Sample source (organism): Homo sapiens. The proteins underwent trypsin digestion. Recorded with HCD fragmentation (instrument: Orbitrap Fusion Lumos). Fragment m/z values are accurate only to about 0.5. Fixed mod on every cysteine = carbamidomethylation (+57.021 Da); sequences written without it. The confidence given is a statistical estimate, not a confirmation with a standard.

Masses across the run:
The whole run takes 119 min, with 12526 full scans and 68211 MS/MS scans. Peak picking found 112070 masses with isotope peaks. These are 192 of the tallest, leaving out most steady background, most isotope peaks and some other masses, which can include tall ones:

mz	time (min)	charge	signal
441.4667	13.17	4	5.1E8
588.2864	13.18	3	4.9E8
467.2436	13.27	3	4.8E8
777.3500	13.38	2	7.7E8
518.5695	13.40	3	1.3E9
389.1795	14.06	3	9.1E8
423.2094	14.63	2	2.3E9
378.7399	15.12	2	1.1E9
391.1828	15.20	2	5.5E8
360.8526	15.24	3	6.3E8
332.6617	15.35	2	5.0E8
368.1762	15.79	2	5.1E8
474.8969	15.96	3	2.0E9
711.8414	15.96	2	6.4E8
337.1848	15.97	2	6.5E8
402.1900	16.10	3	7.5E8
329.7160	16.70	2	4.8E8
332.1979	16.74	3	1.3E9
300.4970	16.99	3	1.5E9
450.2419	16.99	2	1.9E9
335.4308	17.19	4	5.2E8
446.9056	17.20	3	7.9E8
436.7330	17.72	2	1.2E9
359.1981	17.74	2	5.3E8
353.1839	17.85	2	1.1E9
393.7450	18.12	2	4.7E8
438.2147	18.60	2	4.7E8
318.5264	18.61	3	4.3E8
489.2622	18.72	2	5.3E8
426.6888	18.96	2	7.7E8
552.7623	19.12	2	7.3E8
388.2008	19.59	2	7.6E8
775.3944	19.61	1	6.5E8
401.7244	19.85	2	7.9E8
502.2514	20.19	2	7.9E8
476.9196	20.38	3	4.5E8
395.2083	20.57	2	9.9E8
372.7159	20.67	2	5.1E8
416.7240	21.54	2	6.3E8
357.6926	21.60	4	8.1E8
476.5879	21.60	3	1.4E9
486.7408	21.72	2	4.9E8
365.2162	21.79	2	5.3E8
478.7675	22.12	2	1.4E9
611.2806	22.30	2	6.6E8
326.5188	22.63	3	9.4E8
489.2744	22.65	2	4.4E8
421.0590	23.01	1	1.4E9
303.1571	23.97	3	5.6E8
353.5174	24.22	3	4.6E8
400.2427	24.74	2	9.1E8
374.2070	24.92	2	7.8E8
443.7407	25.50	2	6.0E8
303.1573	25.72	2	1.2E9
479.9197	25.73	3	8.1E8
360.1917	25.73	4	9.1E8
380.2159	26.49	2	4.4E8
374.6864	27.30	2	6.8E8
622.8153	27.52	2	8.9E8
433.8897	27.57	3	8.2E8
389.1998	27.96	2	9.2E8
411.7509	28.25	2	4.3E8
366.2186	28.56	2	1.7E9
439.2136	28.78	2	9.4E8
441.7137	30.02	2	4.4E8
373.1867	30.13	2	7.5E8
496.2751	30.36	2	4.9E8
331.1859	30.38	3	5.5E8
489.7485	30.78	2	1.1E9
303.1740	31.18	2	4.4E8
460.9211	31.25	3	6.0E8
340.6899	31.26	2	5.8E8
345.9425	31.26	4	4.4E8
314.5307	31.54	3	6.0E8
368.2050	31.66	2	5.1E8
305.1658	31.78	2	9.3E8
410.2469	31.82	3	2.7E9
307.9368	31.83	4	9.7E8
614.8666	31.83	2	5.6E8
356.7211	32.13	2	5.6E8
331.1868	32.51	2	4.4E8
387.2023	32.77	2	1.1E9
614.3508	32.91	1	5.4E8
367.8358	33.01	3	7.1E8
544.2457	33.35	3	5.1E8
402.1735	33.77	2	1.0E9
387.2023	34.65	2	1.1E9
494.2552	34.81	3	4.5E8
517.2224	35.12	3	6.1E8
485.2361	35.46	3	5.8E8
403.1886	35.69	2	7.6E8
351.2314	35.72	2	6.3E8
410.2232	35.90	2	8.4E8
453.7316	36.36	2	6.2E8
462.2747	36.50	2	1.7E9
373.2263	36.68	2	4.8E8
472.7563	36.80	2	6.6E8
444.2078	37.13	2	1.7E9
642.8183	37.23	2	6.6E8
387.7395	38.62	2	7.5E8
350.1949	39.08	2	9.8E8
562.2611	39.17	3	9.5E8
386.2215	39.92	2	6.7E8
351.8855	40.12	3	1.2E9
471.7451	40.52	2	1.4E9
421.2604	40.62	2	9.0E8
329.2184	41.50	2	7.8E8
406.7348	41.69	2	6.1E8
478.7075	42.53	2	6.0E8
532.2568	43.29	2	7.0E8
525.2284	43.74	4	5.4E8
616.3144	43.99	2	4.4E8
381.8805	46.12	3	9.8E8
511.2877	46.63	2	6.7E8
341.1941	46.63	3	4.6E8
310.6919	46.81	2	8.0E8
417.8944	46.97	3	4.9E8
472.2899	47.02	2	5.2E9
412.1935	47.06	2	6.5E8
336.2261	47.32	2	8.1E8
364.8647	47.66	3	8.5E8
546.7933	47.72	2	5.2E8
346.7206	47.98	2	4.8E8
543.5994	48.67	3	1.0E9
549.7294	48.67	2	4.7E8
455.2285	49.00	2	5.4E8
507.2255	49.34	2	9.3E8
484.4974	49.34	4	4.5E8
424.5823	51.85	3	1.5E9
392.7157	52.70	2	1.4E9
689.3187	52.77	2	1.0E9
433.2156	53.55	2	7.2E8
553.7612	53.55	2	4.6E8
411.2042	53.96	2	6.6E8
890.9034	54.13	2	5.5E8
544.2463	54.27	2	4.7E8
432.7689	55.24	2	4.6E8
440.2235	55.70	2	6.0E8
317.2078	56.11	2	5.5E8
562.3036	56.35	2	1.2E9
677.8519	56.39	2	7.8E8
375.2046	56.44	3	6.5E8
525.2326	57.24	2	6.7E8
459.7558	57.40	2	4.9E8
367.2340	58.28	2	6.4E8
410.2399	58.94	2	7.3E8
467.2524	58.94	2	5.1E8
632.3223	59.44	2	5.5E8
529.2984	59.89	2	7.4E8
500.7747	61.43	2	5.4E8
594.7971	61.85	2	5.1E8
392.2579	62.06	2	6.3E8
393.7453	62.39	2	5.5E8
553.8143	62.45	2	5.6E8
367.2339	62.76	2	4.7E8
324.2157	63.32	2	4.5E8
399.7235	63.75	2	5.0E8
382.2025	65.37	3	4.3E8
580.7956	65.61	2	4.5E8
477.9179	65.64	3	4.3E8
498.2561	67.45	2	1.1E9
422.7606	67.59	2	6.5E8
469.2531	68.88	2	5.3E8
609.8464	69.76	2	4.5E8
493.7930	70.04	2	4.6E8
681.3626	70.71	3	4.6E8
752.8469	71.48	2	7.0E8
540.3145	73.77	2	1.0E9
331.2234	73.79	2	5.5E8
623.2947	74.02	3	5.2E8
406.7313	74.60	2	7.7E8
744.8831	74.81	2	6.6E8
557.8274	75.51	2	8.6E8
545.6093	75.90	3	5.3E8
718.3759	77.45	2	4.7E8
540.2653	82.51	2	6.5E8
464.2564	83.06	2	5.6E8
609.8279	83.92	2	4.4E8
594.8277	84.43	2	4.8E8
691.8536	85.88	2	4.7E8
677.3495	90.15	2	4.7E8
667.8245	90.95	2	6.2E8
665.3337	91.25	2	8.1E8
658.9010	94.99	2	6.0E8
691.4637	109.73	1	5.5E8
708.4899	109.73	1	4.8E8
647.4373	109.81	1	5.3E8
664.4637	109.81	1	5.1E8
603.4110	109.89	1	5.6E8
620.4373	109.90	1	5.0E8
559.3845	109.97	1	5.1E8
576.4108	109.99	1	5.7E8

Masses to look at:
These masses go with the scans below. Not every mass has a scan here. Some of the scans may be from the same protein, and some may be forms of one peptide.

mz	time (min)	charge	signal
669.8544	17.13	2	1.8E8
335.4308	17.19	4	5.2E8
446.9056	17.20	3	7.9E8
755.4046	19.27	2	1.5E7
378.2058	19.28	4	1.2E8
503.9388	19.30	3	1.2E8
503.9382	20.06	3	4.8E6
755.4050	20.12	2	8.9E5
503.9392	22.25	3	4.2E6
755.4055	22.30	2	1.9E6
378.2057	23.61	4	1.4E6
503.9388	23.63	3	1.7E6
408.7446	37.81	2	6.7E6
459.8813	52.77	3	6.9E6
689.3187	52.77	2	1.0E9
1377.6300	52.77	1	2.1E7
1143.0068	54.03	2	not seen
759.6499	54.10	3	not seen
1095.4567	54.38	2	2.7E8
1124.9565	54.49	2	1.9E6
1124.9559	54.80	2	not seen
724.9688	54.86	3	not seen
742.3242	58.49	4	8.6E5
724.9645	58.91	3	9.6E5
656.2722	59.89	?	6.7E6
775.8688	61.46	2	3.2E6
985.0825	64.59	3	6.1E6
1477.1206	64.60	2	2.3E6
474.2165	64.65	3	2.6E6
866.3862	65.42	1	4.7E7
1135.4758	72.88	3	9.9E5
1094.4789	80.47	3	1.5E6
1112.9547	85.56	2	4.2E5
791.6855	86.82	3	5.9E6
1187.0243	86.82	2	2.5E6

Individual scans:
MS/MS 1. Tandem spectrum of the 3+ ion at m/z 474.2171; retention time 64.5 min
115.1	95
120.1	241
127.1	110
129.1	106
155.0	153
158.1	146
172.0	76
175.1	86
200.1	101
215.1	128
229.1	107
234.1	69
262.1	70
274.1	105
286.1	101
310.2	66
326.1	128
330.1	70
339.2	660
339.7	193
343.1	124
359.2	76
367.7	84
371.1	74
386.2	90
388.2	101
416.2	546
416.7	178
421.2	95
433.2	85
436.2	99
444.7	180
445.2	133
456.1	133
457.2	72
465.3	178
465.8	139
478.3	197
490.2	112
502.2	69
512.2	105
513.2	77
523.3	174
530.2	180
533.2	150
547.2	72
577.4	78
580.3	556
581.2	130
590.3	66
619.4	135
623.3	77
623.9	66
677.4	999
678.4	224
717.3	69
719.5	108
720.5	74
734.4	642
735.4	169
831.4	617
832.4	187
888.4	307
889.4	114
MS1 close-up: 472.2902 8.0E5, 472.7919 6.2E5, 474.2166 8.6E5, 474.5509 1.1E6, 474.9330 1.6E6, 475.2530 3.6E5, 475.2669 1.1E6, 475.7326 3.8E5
Fragment annotation: no assignments
Potential peptides: unassigned

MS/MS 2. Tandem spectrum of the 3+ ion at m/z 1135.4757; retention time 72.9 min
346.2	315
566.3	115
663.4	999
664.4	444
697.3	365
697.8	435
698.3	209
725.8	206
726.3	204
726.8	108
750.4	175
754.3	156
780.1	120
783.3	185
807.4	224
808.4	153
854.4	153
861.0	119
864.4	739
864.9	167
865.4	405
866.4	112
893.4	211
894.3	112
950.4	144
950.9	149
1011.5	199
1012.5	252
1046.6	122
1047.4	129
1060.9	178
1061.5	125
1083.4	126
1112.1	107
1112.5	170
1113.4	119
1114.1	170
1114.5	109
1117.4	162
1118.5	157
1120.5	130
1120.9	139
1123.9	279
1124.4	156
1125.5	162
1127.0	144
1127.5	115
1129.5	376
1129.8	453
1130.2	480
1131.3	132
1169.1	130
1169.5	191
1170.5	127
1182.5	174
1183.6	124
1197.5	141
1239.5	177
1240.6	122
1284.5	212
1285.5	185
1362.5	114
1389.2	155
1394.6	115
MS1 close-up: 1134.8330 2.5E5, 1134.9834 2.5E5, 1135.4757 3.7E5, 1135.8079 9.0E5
Fragment annotation: no assignments
Potential peptides: none found

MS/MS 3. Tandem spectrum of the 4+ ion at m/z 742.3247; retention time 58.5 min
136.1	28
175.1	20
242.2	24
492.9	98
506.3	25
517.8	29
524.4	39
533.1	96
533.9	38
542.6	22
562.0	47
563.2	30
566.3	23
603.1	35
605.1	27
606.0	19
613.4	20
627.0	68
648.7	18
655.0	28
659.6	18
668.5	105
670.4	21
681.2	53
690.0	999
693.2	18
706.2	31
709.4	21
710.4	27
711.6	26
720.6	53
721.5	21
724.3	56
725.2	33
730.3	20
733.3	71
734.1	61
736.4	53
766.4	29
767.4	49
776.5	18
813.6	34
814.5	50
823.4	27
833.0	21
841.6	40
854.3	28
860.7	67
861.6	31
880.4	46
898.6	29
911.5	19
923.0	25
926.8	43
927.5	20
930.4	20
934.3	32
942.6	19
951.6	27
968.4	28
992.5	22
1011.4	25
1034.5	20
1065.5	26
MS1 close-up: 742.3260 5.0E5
Fragment annotation: no assignments
Potential peptides: unknown

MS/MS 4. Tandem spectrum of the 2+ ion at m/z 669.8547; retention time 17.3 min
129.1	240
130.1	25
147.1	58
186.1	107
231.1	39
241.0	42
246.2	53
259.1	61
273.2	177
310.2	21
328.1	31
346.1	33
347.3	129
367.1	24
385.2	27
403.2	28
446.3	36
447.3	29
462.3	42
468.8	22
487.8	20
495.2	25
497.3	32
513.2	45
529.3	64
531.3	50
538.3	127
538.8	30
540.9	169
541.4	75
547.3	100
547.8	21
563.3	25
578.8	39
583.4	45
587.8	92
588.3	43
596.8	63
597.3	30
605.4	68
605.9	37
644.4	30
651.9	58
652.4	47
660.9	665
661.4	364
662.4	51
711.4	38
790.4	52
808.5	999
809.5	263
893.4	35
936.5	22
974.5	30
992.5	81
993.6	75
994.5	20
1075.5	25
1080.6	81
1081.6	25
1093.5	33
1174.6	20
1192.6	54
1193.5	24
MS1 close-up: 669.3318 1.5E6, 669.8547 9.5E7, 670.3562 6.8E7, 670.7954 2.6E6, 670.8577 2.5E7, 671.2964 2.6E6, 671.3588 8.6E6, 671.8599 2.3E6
Fragment annotation:
y1 +K	147.1
y2 +V	246.2
y3 +T	347.3
y4 +V	446.3
y5 +H	583.4
y7 +GA	711.4
y8 +P	808.5
y9 +K	936.5
y9 2+	468.8
y11 +SG	1080.6
y11 2+	540.9
y12 2+ +E	605.4
b2 +EE	259.1
b3 +S	346.1
b4 +G	403.2
b5 +K	531.3
b9	893.4
b10 +V	992.5
b11 +T	1093.5
b11 2+	547.3
y1-H2O	129.1
y8-H2O	790.4
b2-H2O	241.0
b3-H2O	328.1
b4-H2O	385.2
b5-H2O	513.2
b10-H2O	974.5
b11-H2O	1075.5
b11-H2O 2+	538.3
b12-H2O	1174.6
b12-H2O 2+	587.8
a2	231.1
p-H2O 2+	660.9
y8 13C	809.5
y11 13C	1081.6
Potential peptides:
#1 EESGKPGAHVTVK - very high

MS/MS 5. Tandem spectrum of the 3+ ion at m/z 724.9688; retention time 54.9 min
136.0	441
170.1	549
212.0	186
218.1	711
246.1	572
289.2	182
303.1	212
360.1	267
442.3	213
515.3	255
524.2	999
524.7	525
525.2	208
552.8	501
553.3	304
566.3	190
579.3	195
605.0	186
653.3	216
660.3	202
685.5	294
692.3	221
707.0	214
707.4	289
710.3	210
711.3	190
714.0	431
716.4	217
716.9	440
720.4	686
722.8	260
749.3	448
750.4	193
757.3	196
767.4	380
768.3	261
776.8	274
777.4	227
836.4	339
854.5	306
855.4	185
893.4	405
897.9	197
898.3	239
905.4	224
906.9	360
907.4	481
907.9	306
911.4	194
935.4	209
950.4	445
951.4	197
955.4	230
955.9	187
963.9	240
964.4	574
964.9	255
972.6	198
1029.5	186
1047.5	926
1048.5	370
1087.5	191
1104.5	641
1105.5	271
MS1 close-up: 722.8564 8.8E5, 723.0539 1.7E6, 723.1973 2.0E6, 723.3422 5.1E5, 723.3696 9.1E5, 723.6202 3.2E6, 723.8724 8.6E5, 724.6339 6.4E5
Fragment annotation: no assignments
Potential peptides: unknown

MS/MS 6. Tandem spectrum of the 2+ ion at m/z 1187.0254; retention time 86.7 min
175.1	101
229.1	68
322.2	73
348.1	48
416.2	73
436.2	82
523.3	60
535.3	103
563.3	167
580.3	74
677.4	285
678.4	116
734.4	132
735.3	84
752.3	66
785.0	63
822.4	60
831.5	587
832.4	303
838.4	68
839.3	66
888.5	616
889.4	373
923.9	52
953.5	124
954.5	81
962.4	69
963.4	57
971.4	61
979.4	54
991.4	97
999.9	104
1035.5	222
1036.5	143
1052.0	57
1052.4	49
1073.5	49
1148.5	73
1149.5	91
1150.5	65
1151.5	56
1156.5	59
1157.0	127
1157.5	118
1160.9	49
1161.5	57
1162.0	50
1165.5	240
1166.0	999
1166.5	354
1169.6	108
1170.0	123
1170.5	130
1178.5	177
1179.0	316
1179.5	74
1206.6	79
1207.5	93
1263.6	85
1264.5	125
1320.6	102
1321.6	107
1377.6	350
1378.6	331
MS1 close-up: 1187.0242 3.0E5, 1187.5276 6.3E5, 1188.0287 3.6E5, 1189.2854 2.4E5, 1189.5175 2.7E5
Fragment annotation:
y1 +R	175.1
y2 +F	322.2
y3 +N	436.2
y4 +S	523.3
y6 +PG	677.4
y7 +G	734.4
y8 +P	831.5
y9 +G	888.5
y11 +NF	1149.5
y13 +GG	1263.6
y14 +G	1320.6
y15 +G	1377.6
y21 2+	999.9
b3 +GGN	229.1
b8	752.3
b9 +S	839.3
b5-NH3	416.2
b9-NH3	822.4
b10-NH3	979.4
b14-NH3	1207.5
b15-NH3	1321.6
a4	348.1
b6-NH3 or y5-NH3	563.3
b11-H2O or y10	1035.5
p-NH3 2+	1179.0
y6 13C	678.4
y8 13C	832.4
y9 13C	889.4
y15 13C	1378.6
Potential peptides:
#1 GGNFGFGDSR(cit)GGGGNFGPGPGSNFR - very high

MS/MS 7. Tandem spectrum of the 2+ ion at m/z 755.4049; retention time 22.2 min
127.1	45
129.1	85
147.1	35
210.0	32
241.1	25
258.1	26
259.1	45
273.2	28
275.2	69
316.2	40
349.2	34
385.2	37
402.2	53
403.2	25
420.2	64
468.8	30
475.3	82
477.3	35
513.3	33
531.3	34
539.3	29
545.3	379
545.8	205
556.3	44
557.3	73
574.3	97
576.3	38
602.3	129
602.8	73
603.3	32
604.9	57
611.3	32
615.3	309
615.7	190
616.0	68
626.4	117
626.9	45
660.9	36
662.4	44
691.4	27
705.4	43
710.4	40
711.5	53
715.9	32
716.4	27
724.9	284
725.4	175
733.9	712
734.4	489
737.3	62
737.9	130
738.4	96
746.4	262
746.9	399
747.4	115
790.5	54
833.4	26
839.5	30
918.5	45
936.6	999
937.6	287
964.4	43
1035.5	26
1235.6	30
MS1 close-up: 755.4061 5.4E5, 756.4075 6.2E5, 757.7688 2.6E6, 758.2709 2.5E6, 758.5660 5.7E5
Compared with scan 4, the neutral mass is about 171.10 Da heavier. Recurring here: that scan's b2, b4 and y1. Moved by the same mass, divided by the ion's charge: scan 4's y11 2+ to 626.4 (y12 2+ here).
Fragment annotation:
y1 +K	147.1
y2 +K	275.2
y4 +TV	475.3
y6 +HV	711.5
y8 +GA	839.5
y9 +P	936.6
y12 2+ +SGK(carb)	626.4
b2 +EE	259.1
b4 +SG	403.2
b10	1035.5
b12 +TV	1235.6
y1-H2O	129.1
y2-NH3	258.1
y10-H2O 2+	545.3
b2-H2O	241.1
b4-H2O	385.2
b5-H2O	556.3
b5-NH3	557.3
b7-H2O	710.4
b5 or y5	574.3
p-H2O 2+	746.4
y9 13C	937.6
Potential peptides:
#1 EESGK(carb)PGAHVTVKK - high

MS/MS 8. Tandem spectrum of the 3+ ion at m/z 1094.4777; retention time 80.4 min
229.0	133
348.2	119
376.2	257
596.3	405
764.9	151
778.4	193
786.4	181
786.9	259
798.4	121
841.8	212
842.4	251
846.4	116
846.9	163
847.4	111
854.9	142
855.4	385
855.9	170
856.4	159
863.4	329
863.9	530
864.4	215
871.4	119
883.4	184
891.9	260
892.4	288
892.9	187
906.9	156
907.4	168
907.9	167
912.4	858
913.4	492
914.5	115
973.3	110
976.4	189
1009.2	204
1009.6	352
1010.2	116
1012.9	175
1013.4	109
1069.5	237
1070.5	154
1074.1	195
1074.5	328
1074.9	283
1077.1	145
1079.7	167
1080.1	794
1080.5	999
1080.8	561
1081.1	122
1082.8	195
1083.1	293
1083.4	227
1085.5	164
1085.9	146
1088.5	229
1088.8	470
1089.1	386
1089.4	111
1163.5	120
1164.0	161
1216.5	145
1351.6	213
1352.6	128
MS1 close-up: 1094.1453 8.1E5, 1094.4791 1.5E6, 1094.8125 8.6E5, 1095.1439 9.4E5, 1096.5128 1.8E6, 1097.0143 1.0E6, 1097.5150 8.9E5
Fragment annotation:
y6	596.3
y8 +SD	798.4
y9 +G	855.4
y10 +G	912.4
y18 2+	871.4
y29 2+	1351.6
b3 +GGN	229.0
a4	348.2
y4 or b4	376.2
p-H2O 3+	1088.8
y10 13C	913.4
Potential peptides:
#1 GGNFGFGDSRGGGGNFGP(ox)GPGSNFRGGSDGYGSGR - very low
#2 GGNFGFGDSRGGGGNFGPGP(ox)GSNFRGGSDGYGSGR - very low
The site of the modification is ambiguous.

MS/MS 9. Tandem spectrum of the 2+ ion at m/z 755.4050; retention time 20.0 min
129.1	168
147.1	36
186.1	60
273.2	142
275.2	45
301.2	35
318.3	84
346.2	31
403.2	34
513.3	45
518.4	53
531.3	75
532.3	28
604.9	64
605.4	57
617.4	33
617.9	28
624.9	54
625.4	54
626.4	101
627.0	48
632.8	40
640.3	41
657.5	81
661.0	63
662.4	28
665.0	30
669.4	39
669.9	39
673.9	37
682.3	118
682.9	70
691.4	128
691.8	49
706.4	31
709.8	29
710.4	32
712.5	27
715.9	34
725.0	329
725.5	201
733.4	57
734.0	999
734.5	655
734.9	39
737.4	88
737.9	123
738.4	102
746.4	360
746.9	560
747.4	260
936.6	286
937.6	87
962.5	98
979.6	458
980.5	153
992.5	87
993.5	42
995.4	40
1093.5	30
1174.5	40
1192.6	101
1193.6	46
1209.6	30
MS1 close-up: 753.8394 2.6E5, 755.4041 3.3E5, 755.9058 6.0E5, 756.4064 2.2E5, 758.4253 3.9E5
Same precursor as scan 7, but 2 min earlier. A modification may sit on another residue here, which would move the fragments between the two sites. Shared peaks include scan 7's b4, y1 and y12 2+.
Fragment annotation:
y1 +K	147.1
y2 +K(carb)	318.3
y4 +TV	518.4
y5 +V	617.4
y9	979.6
y12 2+ +SGK	626.4
y13 2+ +E	691.4
b3 +EES	346.2
b4 +G	403.2
b5 +K	531.3
b10	992.5
b11 +T	1093.5
b12 +V	1192.6
y1-H2O	129.1
y2-NH3	301.2
y6-NH3	737.4
y9-NH3	962.5
b5-H2O	513.3
b8-H2O	738.4
b12-H2O	1174.5
p-H2O 2+	746.4
b5 13C	532.3
y9 13C	980.5
b10 13C	993.5
b12 13C	1193.6
Potential peptides:
#1 EESGKPGAHVTVK(carb)K - high

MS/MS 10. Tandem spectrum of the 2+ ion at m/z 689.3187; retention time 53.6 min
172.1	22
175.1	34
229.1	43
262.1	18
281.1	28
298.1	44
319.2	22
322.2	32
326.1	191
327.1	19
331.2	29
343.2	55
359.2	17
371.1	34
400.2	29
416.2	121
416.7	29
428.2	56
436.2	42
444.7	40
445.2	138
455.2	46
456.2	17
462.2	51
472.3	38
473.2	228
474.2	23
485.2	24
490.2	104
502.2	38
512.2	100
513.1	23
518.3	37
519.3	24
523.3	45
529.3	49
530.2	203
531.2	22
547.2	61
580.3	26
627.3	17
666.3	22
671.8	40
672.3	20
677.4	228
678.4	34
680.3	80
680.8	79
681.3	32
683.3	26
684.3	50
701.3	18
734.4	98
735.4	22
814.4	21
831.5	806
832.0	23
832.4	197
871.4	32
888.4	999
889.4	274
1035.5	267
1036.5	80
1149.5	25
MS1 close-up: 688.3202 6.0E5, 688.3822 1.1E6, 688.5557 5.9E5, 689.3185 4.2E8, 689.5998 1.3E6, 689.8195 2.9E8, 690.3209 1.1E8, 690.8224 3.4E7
Relative to scan 6, the neutral mass is about 995.41 Da lighter. Shared peaks include scan 6's y2, y3, y4, y6, y7, y8, y9 and y11.
Fragment annotation:
y1 +R	175.1
y2 +F	322.2
y3 +N	436.2
y4 +S	523.3
y5 +G	580.3
y6 +P	677.4
y7 +G	734.4
y8 +P	831.5
y8 2+	416.2
y9 +G	888.4
y9 2+	444.7
y10 +F	1035.5
y10 2+	518.3
y11 +N	1149.5
b3 +GGG	172.1
b4 +G	229.1
b5 +N	343.2
b6 +F	490.2
b7 +G	547.2
b9 +PG	701.3
y8-NH3	814.4
y9-NH3	871.4
b5-NH3	326.1
b6-H2O	472.3
b6-NH3	473.2
b7-H2O	529.3
b7-NH3	530.2
b8-NH3	627.3
b9-H2O	683.3
b9-NH3	684.3
a6	462.2
p-H2O 2+	680.3
b6-NH3 13C	474.2
b7-NH3 13C	531.2
y6 13C	678.4
y7 13C	735.4
y9 13C	889.4
y10 13C	1036.5
Potential peptides:
#1 GGGGNFGPGPGSNFR - very high

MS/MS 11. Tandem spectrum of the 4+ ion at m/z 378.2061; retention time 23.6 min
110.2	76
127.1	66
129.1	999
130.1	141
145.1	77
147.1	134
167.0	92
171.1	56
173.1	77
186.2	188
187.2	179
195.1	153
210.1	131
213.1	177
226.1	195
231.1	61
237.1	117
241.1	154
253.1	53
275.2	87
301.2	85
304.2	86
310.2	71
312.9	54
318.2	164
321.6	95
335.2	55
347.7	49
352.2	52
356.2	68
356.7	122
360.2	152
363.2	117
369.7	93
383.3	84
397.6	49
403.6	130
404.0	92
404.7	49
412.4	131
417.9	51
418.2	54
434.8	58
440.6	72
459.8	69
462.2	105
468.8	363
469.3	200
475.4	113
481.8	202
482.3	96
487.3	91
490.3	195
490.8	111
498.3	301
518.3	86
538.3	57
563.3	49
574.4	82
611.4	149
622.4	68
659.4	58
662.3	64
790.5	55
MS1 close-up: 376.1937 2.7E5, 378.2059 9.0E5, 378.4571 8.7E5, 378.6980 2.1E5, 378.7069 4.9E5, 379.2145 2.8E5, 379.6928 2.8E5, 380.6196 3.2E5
The same neutral mass as scan 7, at another charge. A modification may sit on another residue here, which would move the fragments between the two sites. Shared peaks include that scan's y1, y2 and y4.
Fragment annotation:
y1 +K	147.1
y2 +K	275.2
y4 +TV	475.4
y5 +V	574.4
b1 +(carb)-E	173.1
b10 2+	518.3
y1-H2O	129.1
a1	145.1
y9 2+ or b9 2+	468.8
Imm-H	110.2
Potential peptides:
#1 (carb)-EESGKPGAHVTVKK - high

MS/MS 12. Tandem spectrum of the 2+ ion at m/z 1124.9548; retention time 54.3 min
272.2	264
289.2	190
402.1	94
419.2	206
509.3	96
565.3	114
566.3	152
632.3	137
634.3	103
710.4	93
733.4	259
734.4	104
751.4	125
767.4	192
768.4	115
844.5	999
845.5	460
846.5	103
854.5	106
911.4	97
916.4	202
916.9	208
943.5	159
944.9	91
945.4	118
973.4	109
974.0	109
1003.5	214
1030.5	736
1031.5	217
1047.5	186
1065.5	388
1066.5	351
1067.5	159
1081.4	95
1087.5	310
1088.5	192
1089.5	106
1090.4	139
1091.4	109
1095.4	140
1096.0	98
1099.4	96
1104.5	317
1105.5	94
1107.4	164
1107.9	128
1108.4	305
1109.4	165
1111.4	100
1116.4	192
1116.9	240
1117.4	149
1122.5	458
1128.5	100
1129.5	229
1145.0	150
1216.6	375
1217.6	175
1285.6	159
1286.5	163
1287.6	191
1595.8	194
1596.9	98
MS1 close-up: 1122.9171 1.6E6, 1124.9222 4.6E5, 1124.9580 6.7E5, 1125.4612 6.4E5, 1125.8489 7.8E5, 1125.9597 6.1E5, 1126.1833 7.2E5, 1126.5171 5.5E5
Fragment annotation:
y3 +GGR	289.2
y5 +GY	509.3
y6 +G	566.3
y8 +GS	710.4
y9 +G	767.4
y10 +S	854.5
y11 +G	911.4
y13 +PG	1065.5
y14 +G	1122.5
y15 +Y	1285.6
b4	419.2
y3-NH3	272.2
y13-H2O	1047.5
b4-NH3	402.1
a11	1099.4
y9 13C	768.4
Potential peptides:
#1 (carb)-NM(ox)GGPYGGGNYGPGGSGGSGGYGGR - moderate

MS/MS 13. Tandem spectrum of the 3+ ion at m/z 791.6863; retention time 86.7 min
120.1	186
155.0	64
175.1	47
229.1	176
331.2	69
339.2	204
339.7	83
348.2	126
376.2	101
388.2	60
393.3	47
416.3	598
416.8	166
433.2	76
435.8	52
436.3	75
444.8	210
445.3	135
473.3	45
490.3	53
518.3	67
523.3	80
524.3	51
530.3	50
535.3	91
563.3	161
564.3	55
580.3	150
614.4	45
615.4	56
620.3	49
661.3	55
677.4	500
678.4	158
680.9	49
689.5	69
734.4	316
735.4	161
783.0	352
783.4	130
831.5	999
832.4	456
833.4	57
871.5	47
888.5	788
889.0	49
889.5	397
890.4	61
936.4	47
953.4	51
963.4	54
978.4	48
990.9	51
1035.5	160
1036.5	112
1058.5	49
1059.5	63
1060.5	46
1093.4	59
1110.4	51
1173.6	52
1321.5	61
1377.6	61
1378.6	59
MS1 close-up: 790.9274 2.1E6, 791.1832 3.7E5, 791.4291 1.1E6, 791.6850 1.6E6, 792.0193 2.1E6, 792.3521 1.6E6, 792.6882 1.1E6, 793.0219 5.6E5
Same neutral mass as scan 6, in a different charge state and at about the same time. The peaks in common include scan 6's y1, y3, y4, y6, y7, y8, y9 and y15.
Fragment annotation:
y1 +R	175.1
y3 +NF	436.3
y4 +S	523.3
y6 +PG	677.4
y6 2+	339.2
y7 +G	734.4
y8 +P	831.5
y9 +G	888.5
y9 2+	444.8
y10 +F	1035.5
y15	1377.6
y15 2+	689.5
b3 +GGN	229.1
b4 +F	376.2
b5 +G	433.2
b12	1110.4
y9-NH3	871.5
b7-NH3	620.3
b10-H2O	978.4
b12-NH3	1093.4
b15-NH3	1321.5
a4	348.2
y8 2+ or b5-NH3	416.3
b6-NH3 or y5-NH3	563.3
y5 or b6	580.3
Imm-F	120.1
y6 13C	678.4
y7 13C	735.4
y8 13C	832.4
y15 13C	1378.6
Potential peptides:
#1 GGNFGFGDSR(cit)GGGGNFGPGPGSNFR - very high

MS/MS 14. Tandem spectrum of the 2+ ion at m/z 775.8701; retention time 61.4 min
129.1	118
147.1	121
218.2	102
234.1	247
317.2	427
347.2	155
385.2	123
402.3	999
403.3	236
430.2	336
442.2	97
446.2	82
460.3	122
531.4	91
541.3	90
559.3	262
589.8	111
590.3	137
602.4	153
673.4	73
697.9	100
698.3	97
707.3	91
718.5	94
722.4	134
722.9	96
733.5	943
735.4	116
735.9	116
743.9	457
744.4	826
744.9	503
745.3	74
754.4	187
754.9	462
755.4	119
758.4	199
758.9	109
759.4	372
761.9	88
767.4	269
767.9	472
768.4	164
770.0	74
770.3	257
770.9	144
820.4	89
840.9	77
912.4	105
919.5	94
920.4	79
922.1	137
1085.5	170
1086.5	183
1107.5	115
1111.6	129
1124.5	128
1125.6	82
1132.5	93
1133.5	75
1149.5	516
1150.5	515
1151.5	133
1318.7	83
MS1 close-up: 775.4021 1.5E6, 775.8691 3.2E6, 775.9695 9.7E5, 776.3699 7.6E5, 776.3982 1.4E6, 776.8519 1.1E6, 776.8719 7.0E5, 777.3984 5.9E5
Fragment annotation:
y1 +K	147.1
y2 +S	234.1
y4 +PA	402.3
y6 +RD	673.4
y7 +M(ox)	820.4
y8 +V	919.5
y8 2+	460.3
y10 2+ +CV	589.8
y12 2+ +TD	697.9
b9	1149.5
y4-NH3	385.2
b9-NH3	1132.5
a1 or y1-H2O	129.1
y4 13C	403.3
b9-NH3 13C	1133.5
Potential peptides:
#1 (carb)-LTDCVVM(ox)RDPASK - moderate

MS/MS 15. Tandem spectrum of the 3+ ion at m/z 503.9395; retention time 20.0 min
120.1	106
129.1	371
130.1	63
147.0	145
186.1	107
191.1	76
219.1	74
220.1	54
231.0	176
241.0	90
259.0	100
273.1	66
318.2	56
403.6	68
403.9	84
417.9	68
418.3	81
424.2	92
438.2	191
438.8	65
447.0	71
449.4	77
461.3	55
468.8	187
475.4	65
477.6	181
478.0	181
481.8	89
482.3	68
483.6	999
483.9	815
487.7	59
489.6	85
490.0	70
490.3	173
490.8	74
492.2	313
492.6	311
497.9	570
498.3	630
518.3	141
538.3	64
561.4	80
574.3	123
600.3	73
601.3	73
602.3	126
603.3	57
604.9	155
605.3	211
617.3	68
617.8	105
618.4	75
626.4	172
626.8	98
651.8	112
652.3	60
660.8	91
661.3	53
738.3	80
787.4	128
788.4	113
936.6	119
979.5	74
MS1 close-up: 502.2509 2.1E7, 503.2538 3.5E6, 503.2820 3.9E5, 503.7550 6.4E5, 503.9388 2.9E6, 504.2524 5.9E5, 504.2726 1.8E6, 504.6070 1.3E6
Fragment annotation: no assignments
Potential peptides: no reliable match

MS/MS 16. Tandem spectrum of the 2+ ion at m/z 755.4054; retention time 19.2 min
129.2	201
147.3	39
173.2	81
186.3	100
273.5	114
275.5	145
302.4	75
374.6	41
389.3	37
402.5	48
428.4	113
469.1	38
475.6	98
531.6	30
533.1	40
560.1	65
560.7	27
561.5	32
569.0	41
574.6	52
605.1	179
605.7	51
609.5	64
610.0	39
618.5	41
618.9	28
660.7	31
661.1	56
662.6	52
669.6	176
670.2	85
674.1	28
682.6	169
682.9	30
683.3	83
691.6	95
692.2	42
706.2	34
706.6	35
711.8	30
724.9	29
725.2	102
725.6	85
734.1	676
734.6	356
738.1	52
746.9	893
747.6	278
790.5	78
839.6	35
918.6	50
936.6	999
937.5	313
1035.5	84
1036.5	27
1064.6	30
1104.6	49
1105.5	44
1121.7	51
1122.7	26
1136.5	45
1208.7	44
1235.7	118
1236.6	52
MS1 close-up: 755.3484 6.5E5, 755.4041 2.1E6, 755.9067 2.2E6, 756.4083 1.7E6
The same neutral mass as scan 11, in a different charge state, but 4 min earlier. Recurring here: scan 11's b1, y1, y2, y4 and y5.
Fragment annotation:
y1 +K	147.3
y2 +K	275.5
y3 +V	374.6
y4 +T	475.6
y5 +V	574.6
y6 +H	711.8
y8 +GA	839.6
y9 +P	936.6
y10 2+ +K	533.1
y11 2+ +G	561.5
y12 2+ +S	605.1
y13 2+ +E	669.6
b1 +(carb)-E	173.2
b2 +E	302.4
b3 +S	389.3
b10	1035.5
b11 +T	1136.5
b12 +V	1235.7
b13 2+ +K	682.6
y1-H2O	129.2
b4-H2O	428.4
y9 13C	937.5
b10 13C	1036.5
b12 13C	1236.6
Potential peptides:
#1 (carb)-EESGKPGAHVTVKK - high

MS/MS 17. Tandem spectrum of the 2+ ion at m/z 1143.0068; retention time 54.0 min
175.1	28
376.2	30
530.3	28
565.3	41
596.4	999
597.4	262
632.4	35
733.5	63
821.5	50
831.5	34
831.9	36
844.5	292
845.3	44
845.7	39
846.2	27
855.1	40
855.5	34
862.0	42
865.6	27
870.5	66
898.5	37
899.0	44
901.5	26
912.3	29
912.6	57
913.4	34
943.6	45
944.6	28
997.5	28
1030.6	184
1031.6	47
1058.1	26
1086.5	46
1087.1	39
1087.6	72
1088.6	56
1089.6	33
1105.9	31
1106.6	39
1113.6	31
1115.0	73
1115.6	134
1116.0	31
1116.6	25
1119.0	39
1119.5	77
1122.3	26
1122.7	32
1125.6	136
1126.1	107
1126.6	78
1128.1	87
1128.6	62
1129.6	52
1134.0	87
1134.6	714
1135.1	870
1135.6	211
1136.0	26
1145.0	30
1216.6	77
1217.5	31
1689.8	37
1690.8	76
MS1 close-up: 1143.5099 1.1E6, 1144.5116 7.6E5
Fragment annotation:
y1 +R	175.1
y4 +GSG	376.2
y6 +GY	596.4
y10	912.6
y17 2+	821.5
y19 2+ +GP	898.5
b19	1689.8
b7-NH3	530.3
p-H2O 2+	1134.0
y6 13C	597.4
y10 13C	913.4
Potential peptides:
#1 GGGGNFGPGPGSNFR(me)GGSDGYGSGR - very low

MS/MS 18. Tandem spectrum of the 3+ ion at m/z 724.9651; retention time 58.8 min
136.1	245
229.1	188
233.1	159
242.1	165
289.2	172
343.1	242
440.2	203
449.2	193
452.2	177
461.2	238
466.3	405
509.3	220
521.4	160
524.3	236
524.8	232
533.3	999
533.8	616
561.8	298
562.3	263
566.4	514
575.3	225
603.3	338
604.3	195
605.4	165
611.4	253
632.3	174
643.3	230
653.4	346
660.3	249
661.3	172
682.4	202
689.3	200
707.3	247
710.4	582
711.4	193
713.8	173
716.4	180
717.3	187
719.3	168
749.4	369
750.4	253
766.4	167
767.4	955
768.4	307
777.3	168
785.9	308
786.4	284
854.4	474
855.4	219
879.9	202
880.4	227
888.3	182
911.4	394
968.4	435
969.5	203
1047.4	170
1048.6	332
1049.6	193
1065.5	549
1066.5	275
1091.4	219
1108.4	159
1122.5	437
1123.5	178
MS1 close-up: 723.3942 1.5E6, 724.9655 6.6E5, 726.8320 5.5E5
Fragment annotation:
y3 +GGR	289.2
y4 +Y	452.2
y5 +G	509.3
y6 +G	566.4
y7 +S	653.4
y8 +G	710.4
y9 +G	767.4
y10 +S	854.4
y11 +G	911.4
y12 +G	968.4
y13 +P	1065.5
y13 2+	533.3
y14 +G	1122.5
y14 2+	561.8
y19 2+	785.9
b2 +N(-nh3)M	229.1
b4 +GG	343.1
b5 +P	440.2
b7 +YG	660.3
b8 +G	717.3
b10 +GN	888.3
b12 +YG	1108.4
a6	575.3
a8	689.3
b6 or b13 2+	603.3
y15 2+ or b7-NH3	643.3
p-H2O 3+	719.3
Imm-Y	136.1
y8 13C	711.4
y9 13C	768.4
y10 13C	855.4
y12 13C	969.5
y13 13C	1066.5
y14 13C	1123.5
Potential peptides:
#1 N(-nh3)MGGPYGGGNYGPGGSGGSGGYGGR - low
#2 NMGGPYGGGN(-nh3)YGPGGSGGSGGYGGR - very low
The site of the modification is ambiguous.

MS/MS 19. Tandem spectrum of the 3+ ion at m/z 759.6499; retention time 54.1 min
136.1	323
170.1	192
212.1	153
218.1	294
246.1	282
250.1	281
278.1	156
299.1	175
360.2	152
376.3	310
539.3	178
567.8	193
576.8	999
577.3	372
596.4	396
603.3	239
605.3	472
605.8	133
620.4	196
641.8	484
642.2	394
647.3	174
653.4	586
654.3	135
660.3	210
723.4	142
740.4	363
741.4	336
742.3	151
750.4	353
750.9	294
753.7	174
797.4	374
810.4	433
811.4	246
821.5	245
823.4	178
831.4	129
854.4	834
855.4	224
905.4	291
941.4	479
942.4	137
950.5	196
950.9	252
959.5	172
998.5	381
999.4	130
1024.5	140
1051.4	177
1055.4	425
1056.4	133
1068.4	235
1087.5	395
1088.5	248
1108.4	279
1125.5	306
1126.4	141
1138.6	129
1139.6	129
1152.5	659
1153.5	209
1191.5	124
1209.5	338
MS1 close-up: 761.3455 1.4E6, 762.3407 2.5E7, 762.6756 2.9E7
Fragment annotation:
y4	376.3
y5 +Y	539.3
y6 +G	596.4
y7 +G	653.4
y8 +S	740.4
y9 +G	797.4
y10 +G	854.4
y11 +S	941.4
y12 +G	998.5
y13 +G	1055.4
y14 +P	1152.5
y14 2+	576.8
y15 +G	1209.5
y15 2+	605.3
y22 2+	959.5
b2 +NM	246.1
b4 +GG	360.2
b6 +PY	620.4
b10	905.4
b11 +Y	1068.4
b12 +G	1125.5
y8-NH3	723.4
y14-H2O 2+	567.8
y15-H2O	1191.5
y22-H2O 2+	950.5
b11-NH3	1051.4
b12-NH3	1108.4
a2	218.1
p-H2O 3+	753.7
Imm-Y	136.1
y7 13C	654.3
y10 13C	855.4
y11 13C	942.4
y12 13C	999.4
y13 13C	1056.4
b12 13C	1126.4
y14 13C	1153.5
Potential peptides:
#1 NMGGPYGGGNYGPGGSGGSGGYGGRS - very high

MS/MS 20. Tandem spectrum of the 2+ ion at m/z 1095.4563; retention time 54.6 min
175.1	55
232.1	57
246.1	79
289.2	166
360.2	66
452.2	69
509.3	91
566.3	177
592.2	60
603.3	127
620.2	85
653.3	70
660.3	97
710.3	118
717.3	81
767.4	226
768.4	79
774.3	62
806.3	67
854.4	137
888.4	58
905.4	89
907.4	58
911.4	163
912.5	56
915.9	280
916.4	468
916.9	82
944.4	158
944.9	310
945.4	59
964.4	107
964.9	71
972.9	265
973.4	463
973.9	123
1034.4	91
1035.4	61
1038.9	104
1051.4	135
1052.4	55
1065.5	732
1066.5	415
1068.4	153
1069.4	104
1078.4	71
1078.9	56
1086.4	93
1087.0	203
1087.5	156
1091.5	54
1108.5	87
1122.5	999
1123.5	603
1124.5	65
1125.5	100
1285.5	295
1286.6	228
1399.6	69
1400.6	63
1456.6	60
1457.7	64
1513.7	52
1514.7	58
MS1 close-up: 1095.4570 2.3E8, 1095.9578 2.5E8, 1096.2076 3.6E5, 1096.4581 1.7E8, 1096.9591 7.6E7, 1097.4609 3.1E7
Against scan 19, the neutral mass is about 87.03 Da lighter. The peaks in common include that scan's b2, b4, b6, b10, b11 and b12. Moved by the same mass: that scan's y4 to 289.2 (y3 here), y5 to 452.2 (y4 here), y6 to 509.3 (y5 here), y7 to 566.3 (y6 here), y8 to 653.3 (y7 here).
Fragment annotation:
y1 +R	175.1
y2 +G	232.1
y3 +G	289.2
y4 +Y	452.2
y5 +G	509.3
y6 +G	566.3
y7 +S	653.3
y8 +G	710.3
y9 +G	767.4
y10 +S	854.4
y11 +G	911.4
y13 +PG	1065.5
y14 +G	1122.5
y15 +Y	1285.5
y16 +N	1399.6
y17 +G	1456.6
y18 +G	1513.7
y21 2+ +PYG	916.4
y22 2+ +G	944.4
y23 2+ +G	973.4
y24 2+ +M	1038.9
b2 +NM	246.1
b4 +GG	360.2
b6 +PY	620.2
b10	905.4
b11 +Y	1068.4
b12 +G	1125.5
b6-NH3	603.3
b7-NH3	660.3
b8-NH3	717.3
b9-NH3	774.3
b10-NH3	888.4
b11-NH3	1051.4
b12-NH3	1108.5
a6	592.2
p-H2O 2+	1086.4
y9 13C	768.4
y11 13C	912.5
b11-NH3 13C	1052.4
y13 13C	1066.5
b11 13C	1069.4
y14 13C	1123.5
y15 13C	1286.6
y16 13C	1400.6
y17 13C	1457.7
y18 13C	1514.7
Potential peptides:
#1 NMGGPYGGGNYGPGGSGGSGGYGGR - very high

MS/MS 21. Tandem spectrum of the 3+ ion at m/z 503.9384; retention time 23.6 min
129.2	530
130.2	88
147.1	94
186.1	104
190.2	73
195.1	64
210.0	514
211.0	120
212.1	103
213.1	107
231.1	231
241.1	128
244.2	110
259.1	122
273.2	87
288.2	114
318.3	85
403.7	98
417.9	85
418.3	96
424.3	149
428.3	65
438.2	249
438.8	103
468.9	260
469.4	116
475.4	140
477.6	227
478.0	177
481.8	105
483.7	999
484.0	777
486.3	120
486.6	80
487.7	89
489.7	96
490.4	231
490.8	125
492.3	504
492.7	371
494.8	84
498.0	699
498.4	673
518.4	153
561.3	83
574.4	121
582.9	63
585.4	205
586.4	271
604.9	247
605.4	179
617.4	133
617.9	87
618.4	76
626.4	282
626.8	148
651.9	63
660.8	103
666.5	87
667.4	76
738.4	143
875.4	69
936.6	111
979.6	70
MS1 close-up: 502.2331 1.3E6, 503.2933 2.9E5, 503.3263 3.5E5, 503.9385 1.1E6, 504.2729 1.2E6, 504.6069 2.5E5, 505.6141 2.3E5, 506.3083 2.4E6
Fragment annotation: no assignments
Potential peptides: unassigned

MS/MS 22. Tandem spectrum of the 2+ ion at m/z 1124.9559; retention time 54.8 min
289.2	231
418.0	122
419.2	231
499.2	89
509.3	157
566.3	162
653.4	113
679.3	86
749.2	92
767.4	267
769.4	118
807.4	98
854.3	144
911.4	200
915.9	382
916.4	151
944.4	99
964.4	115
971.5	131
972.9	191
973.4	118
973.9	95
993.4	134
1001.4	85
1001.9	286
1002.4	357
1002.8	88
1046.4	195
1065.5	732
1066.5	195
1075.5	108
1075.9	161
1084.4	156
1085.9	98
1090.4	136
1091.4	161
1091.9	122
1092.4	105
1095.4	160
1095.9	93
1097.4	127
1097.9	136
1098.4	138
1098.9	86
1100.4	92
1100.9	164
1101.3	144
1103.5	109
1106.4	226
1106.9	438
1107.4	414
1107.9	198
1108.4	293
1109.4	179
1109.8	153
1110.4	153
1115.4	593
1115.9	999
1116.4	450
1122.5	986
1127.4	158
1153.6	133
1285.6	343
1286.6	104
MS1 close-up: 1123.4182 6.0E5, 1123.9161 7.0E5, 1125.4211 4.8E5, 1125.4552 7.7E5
Relative to scan 20, this peptide measures about 59.00 Da heavier. Shared peaks include that scan's y9, y10, y11, y13, y14, y15, y21 2+ and y22 2+. Shifted by that mass: that scan's b4 to 419.2, b6 to 679.3, b10 to 964.4, b11 to 1127.4.
Fragment annotation:
y3 +GGR	289.2
y5 +GY	509.3
y6 +G	566.3
y7 +S	653.4
y9 +GG	767.4
y10 +S	854.3
y11 +G	911.4
y13 +PG	1065.5
y14 +G	1122.5
y15 +Y	1285.6
y21 2+	915.9
y22 2+ +G	944.4
y24 2+ +M(ox)G	1046.4
b4	419.2
b6 +PY	679.3
b10	964.4
b11 +Y	1127.4
b5-NH3	499.2
p-H2O 2+	1115.9
y13 13C	1066.5
y15 13C	1286.6
Potential peptides:
#1 (carb)-NM(ox)GGPYGGGNYGPGGSGGSGGYGGR - low

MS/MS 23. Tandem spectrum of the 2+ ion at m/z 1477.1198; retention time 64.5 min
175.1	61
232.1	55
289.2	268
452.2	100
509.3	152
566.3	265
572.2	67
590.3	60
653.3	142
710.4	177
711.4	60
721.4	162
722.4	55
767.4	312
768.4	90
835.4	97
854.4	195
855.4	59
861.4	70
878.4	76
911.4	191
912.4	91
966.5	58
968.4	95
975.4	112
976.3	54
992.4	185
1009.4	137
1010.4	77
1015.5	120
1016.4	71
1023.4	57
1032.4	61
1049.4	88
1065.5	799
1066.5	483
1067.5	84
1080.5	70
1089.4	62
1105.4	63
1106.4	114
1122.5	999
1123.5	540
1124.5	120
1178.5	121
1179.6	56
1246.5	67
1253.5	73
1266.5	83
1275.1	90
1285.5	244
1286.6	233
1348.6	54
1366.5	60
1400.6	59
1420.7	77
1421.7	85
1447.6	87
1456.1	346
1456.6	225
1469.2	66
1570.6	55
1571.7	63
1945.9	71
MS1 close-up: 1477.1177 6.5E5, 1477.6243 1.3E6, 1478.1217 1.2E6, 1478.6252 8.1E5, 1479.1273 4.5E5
Relative to scan 20, this peptide measures about 763.33 Da heavier. Recurring here: scan 20's y8, y9, y10, y11, y13, y14, y15 and y17. Shifted by that mass: that scan's b2 to 1009.4 (b10 here).
Fragment annotation:
y1 +R	175.1
y2 +G	232.1
y3 +G	289.2
y4 +Y	452.2
y5 +G	509.3
y6 +G	566.3
y7 +S	653.3
y8 +G	710.4
y9 +G	767.4
y10 +S	854.4
y11 +G	911.4
y12 +G	968.4
y13 +P	1065.5
y14 +G	1122.5
y15 +Y	1285.5
y17 +GN	1456.6
y19 +GG	1570.6
y28 2+	1246.5
y30 2+ +FG	1348.6
b9	878.4
b10 +M	1009.4
b7-NH3	590.3
b9-NH3	861.4
b10-NH3	992.4
b11-NH3	1049.4
b12-NH3	1106.4
b14-NH3	1366.5
y8 13C	711.4
y9 13C	768.4
y10 13C	855.4
y11 13C	912.4
b10 13C	1010.4
y15 13C	1286.6
y19 13C	1571.7
Potential peptides:
#1 SGNFGGSR(cit)NMGGPYGGGNYGPGGSGGSGGYGGR - high

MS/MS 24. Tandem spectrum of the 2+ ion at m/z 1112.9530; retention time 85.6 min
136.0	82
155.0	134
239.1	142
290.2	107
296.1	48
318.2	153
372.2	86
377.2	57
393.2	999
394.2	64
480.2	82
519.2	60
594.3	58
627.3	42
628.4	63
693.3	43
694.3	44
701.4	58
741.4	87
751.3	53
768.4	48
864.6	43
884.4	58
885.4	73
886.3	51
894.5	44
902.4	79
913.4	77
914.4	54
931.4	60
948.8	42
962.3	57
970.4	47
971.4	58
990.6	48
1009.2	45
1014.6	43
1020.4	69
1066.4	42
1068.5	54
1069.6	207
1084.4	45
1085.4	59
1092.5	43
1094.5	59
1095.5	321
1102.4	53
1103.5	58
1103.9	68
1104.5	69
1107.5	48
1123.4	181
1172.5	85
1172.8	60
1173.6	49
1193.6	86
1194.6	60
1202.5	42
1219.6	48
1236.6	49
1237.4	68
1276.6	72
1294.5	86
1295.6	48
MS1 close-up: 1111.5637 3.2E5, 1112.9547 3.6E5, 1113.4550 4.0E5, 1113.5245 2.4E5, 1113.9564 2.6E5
Fragment annotation:
y2 +YG	239.1
y3 +G	296.1
y4 +P	393.2
y5 +S	480.2
y7 +GG	594.3
y8 +F	741.4
y13	1123.4
y15 +GG	1237.4
y16 +G	1294.5
b4	377.2
b8	768.4
b9 +Y	931.4
b12 +GGG	1102.4
y6-H2O	519.2
y15-H2O	1219.6
y16-H2O	1276.6
b7-H2O	693.3
b7-NH3	694.3
b8-NH3	751.3
b9-H2O	913.4
b10-H2O	970.4
b10-NH3	971.4
b12-H2O	1084.4
b12-NH3	1085.4
Imm-Y	136.0
y4 13C	394.2
Potential peptides:
#1 GFGDGYNGYGGGPGGGNFGGSPGYG - high

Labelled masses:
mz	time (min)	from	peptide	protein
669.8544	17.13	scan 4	EESGKPGAHVTVK	HNRNPA2B1
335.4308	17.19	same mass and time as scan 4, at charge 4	EESGKPGAHVTVK	HNRNPA2B1
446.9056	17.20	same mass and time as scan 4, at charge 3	EESGKPGAHVTVK	HNRNPA2B1
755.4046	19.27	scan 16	(carb)-EESGKPGAHVTVKK	HNRNPA2B1
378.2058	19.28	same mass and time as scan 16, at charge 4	(carb)-EESGKPGAHVTVKK	HNRNPA2B1
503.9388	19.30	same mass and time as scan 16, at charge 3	(carb)-EESGKPGAHVTVKK	HNRNPA2B1
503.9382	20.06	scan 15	unlabelled	-
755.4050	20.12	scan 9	EESGKPGAHVTVK(carb)K	HNRNPA2B1
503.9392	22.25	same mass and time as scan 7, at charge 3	EESGK(carb)PGAHVTVKK	HNRNPA2B1
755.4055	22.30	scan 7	EESGK(carb)PGAHVTVKK	HNRNPA2B1
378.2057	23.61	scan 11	(carb)-EESGKPGAHVTVKK	HNRNPA2B1
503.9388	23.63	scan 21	unlabelled	-
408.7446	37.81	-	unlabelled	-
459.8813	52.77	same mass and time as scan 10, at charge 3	GGGGNFGPGPGSNFR	HNRNPA2B1
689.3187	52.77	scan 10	GGGGNFGPGPGSNFR	HNRNPA2B1
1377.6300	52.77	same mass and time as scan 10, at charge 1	GGGGNFGPGPGSNFR	HNRNPA2B1
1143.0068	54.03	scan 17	GGGGNFGPGPGSNFR(me)GGSDGYGSGR (only a guess)	HNRNPA2B1, if the peptide is right
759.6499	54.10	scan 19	NMGGPYGGGNYGPGGSGGSGGYGGRS	HNRNPA2B1
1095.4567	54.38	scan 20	NMGGPYGGGNYGPGGSGGSGGYGGR	HNRNPA2B1
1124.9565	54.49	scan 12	(carb)-NM(ox)GGPYGGGNYGPGGSGGSGGYGGR (uncertain)	HNRNPA2B1, if the peptide is right
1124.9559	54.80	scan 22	(carb)-NM(ox)GGPYGGGNYGPGGSGGSGGYGGR (uncertain)	HNRNPA2B1, if the peptide is right
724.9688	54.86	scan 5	unlabelled	-
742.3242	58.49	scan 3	unlabelled	-
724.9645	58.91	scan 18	N(-nh3)MGGPYGGGNYGPGGSGGSGGYGGR (uncertain)	HNRNPA2B1, if the peptide is right
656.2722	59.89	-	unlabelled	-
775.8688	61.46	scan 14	(carb)-LTDCVVM(ox)RDPASK (uncertain)	HNRNPA2B1, if the peptide is right
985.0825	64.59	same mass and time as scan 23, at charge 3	SGNFGGSR(cit)NMGGPYGGGNYGPGGSGGSGGYGGR	HNRNPA2B1
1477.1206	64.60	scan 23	SGNFGGSR(cit)NMGGPYGGGNYGPGGSGGSGGYGGR	HNRNPA2B1
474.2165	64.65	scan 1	unlabelled	-
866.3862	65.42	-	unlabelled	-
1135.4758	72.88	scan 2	unlabelled	-
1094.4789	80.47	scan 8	GGNFGFGDSRGGGGNFGP(ox)GPGSNFRGGSDGYGSGR (only a guess)	HNRNPA2B1, if the peptide is right
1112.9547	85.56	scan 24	GFGDGYNGYGGGPGGGNFGGSPGYG	HNRNPA2B1
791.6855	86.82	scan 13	GGNFGFGDSR(cit)GGGGNFGPGPGSNFR	HNRNPA2B1
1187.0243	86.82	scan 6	GGNFGFGDSR(cit)GGGGNFGPGPGSNFR	HNRNPA2B1

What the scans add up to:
- Scans 4, 6, 7, 9, 10, 11, 13, 16, 19, 20, 23 and 24: 8 peptides of Heterogeneous nuclear ribonucleoproteins A2/B1 (HNRNPA2B1, P22626). These scans cover residues 100-113, 204-228, 239-263 and 318-351 of its 353 residues. Scans 8, 12, 14, 17, 18 and 22 may belong here too.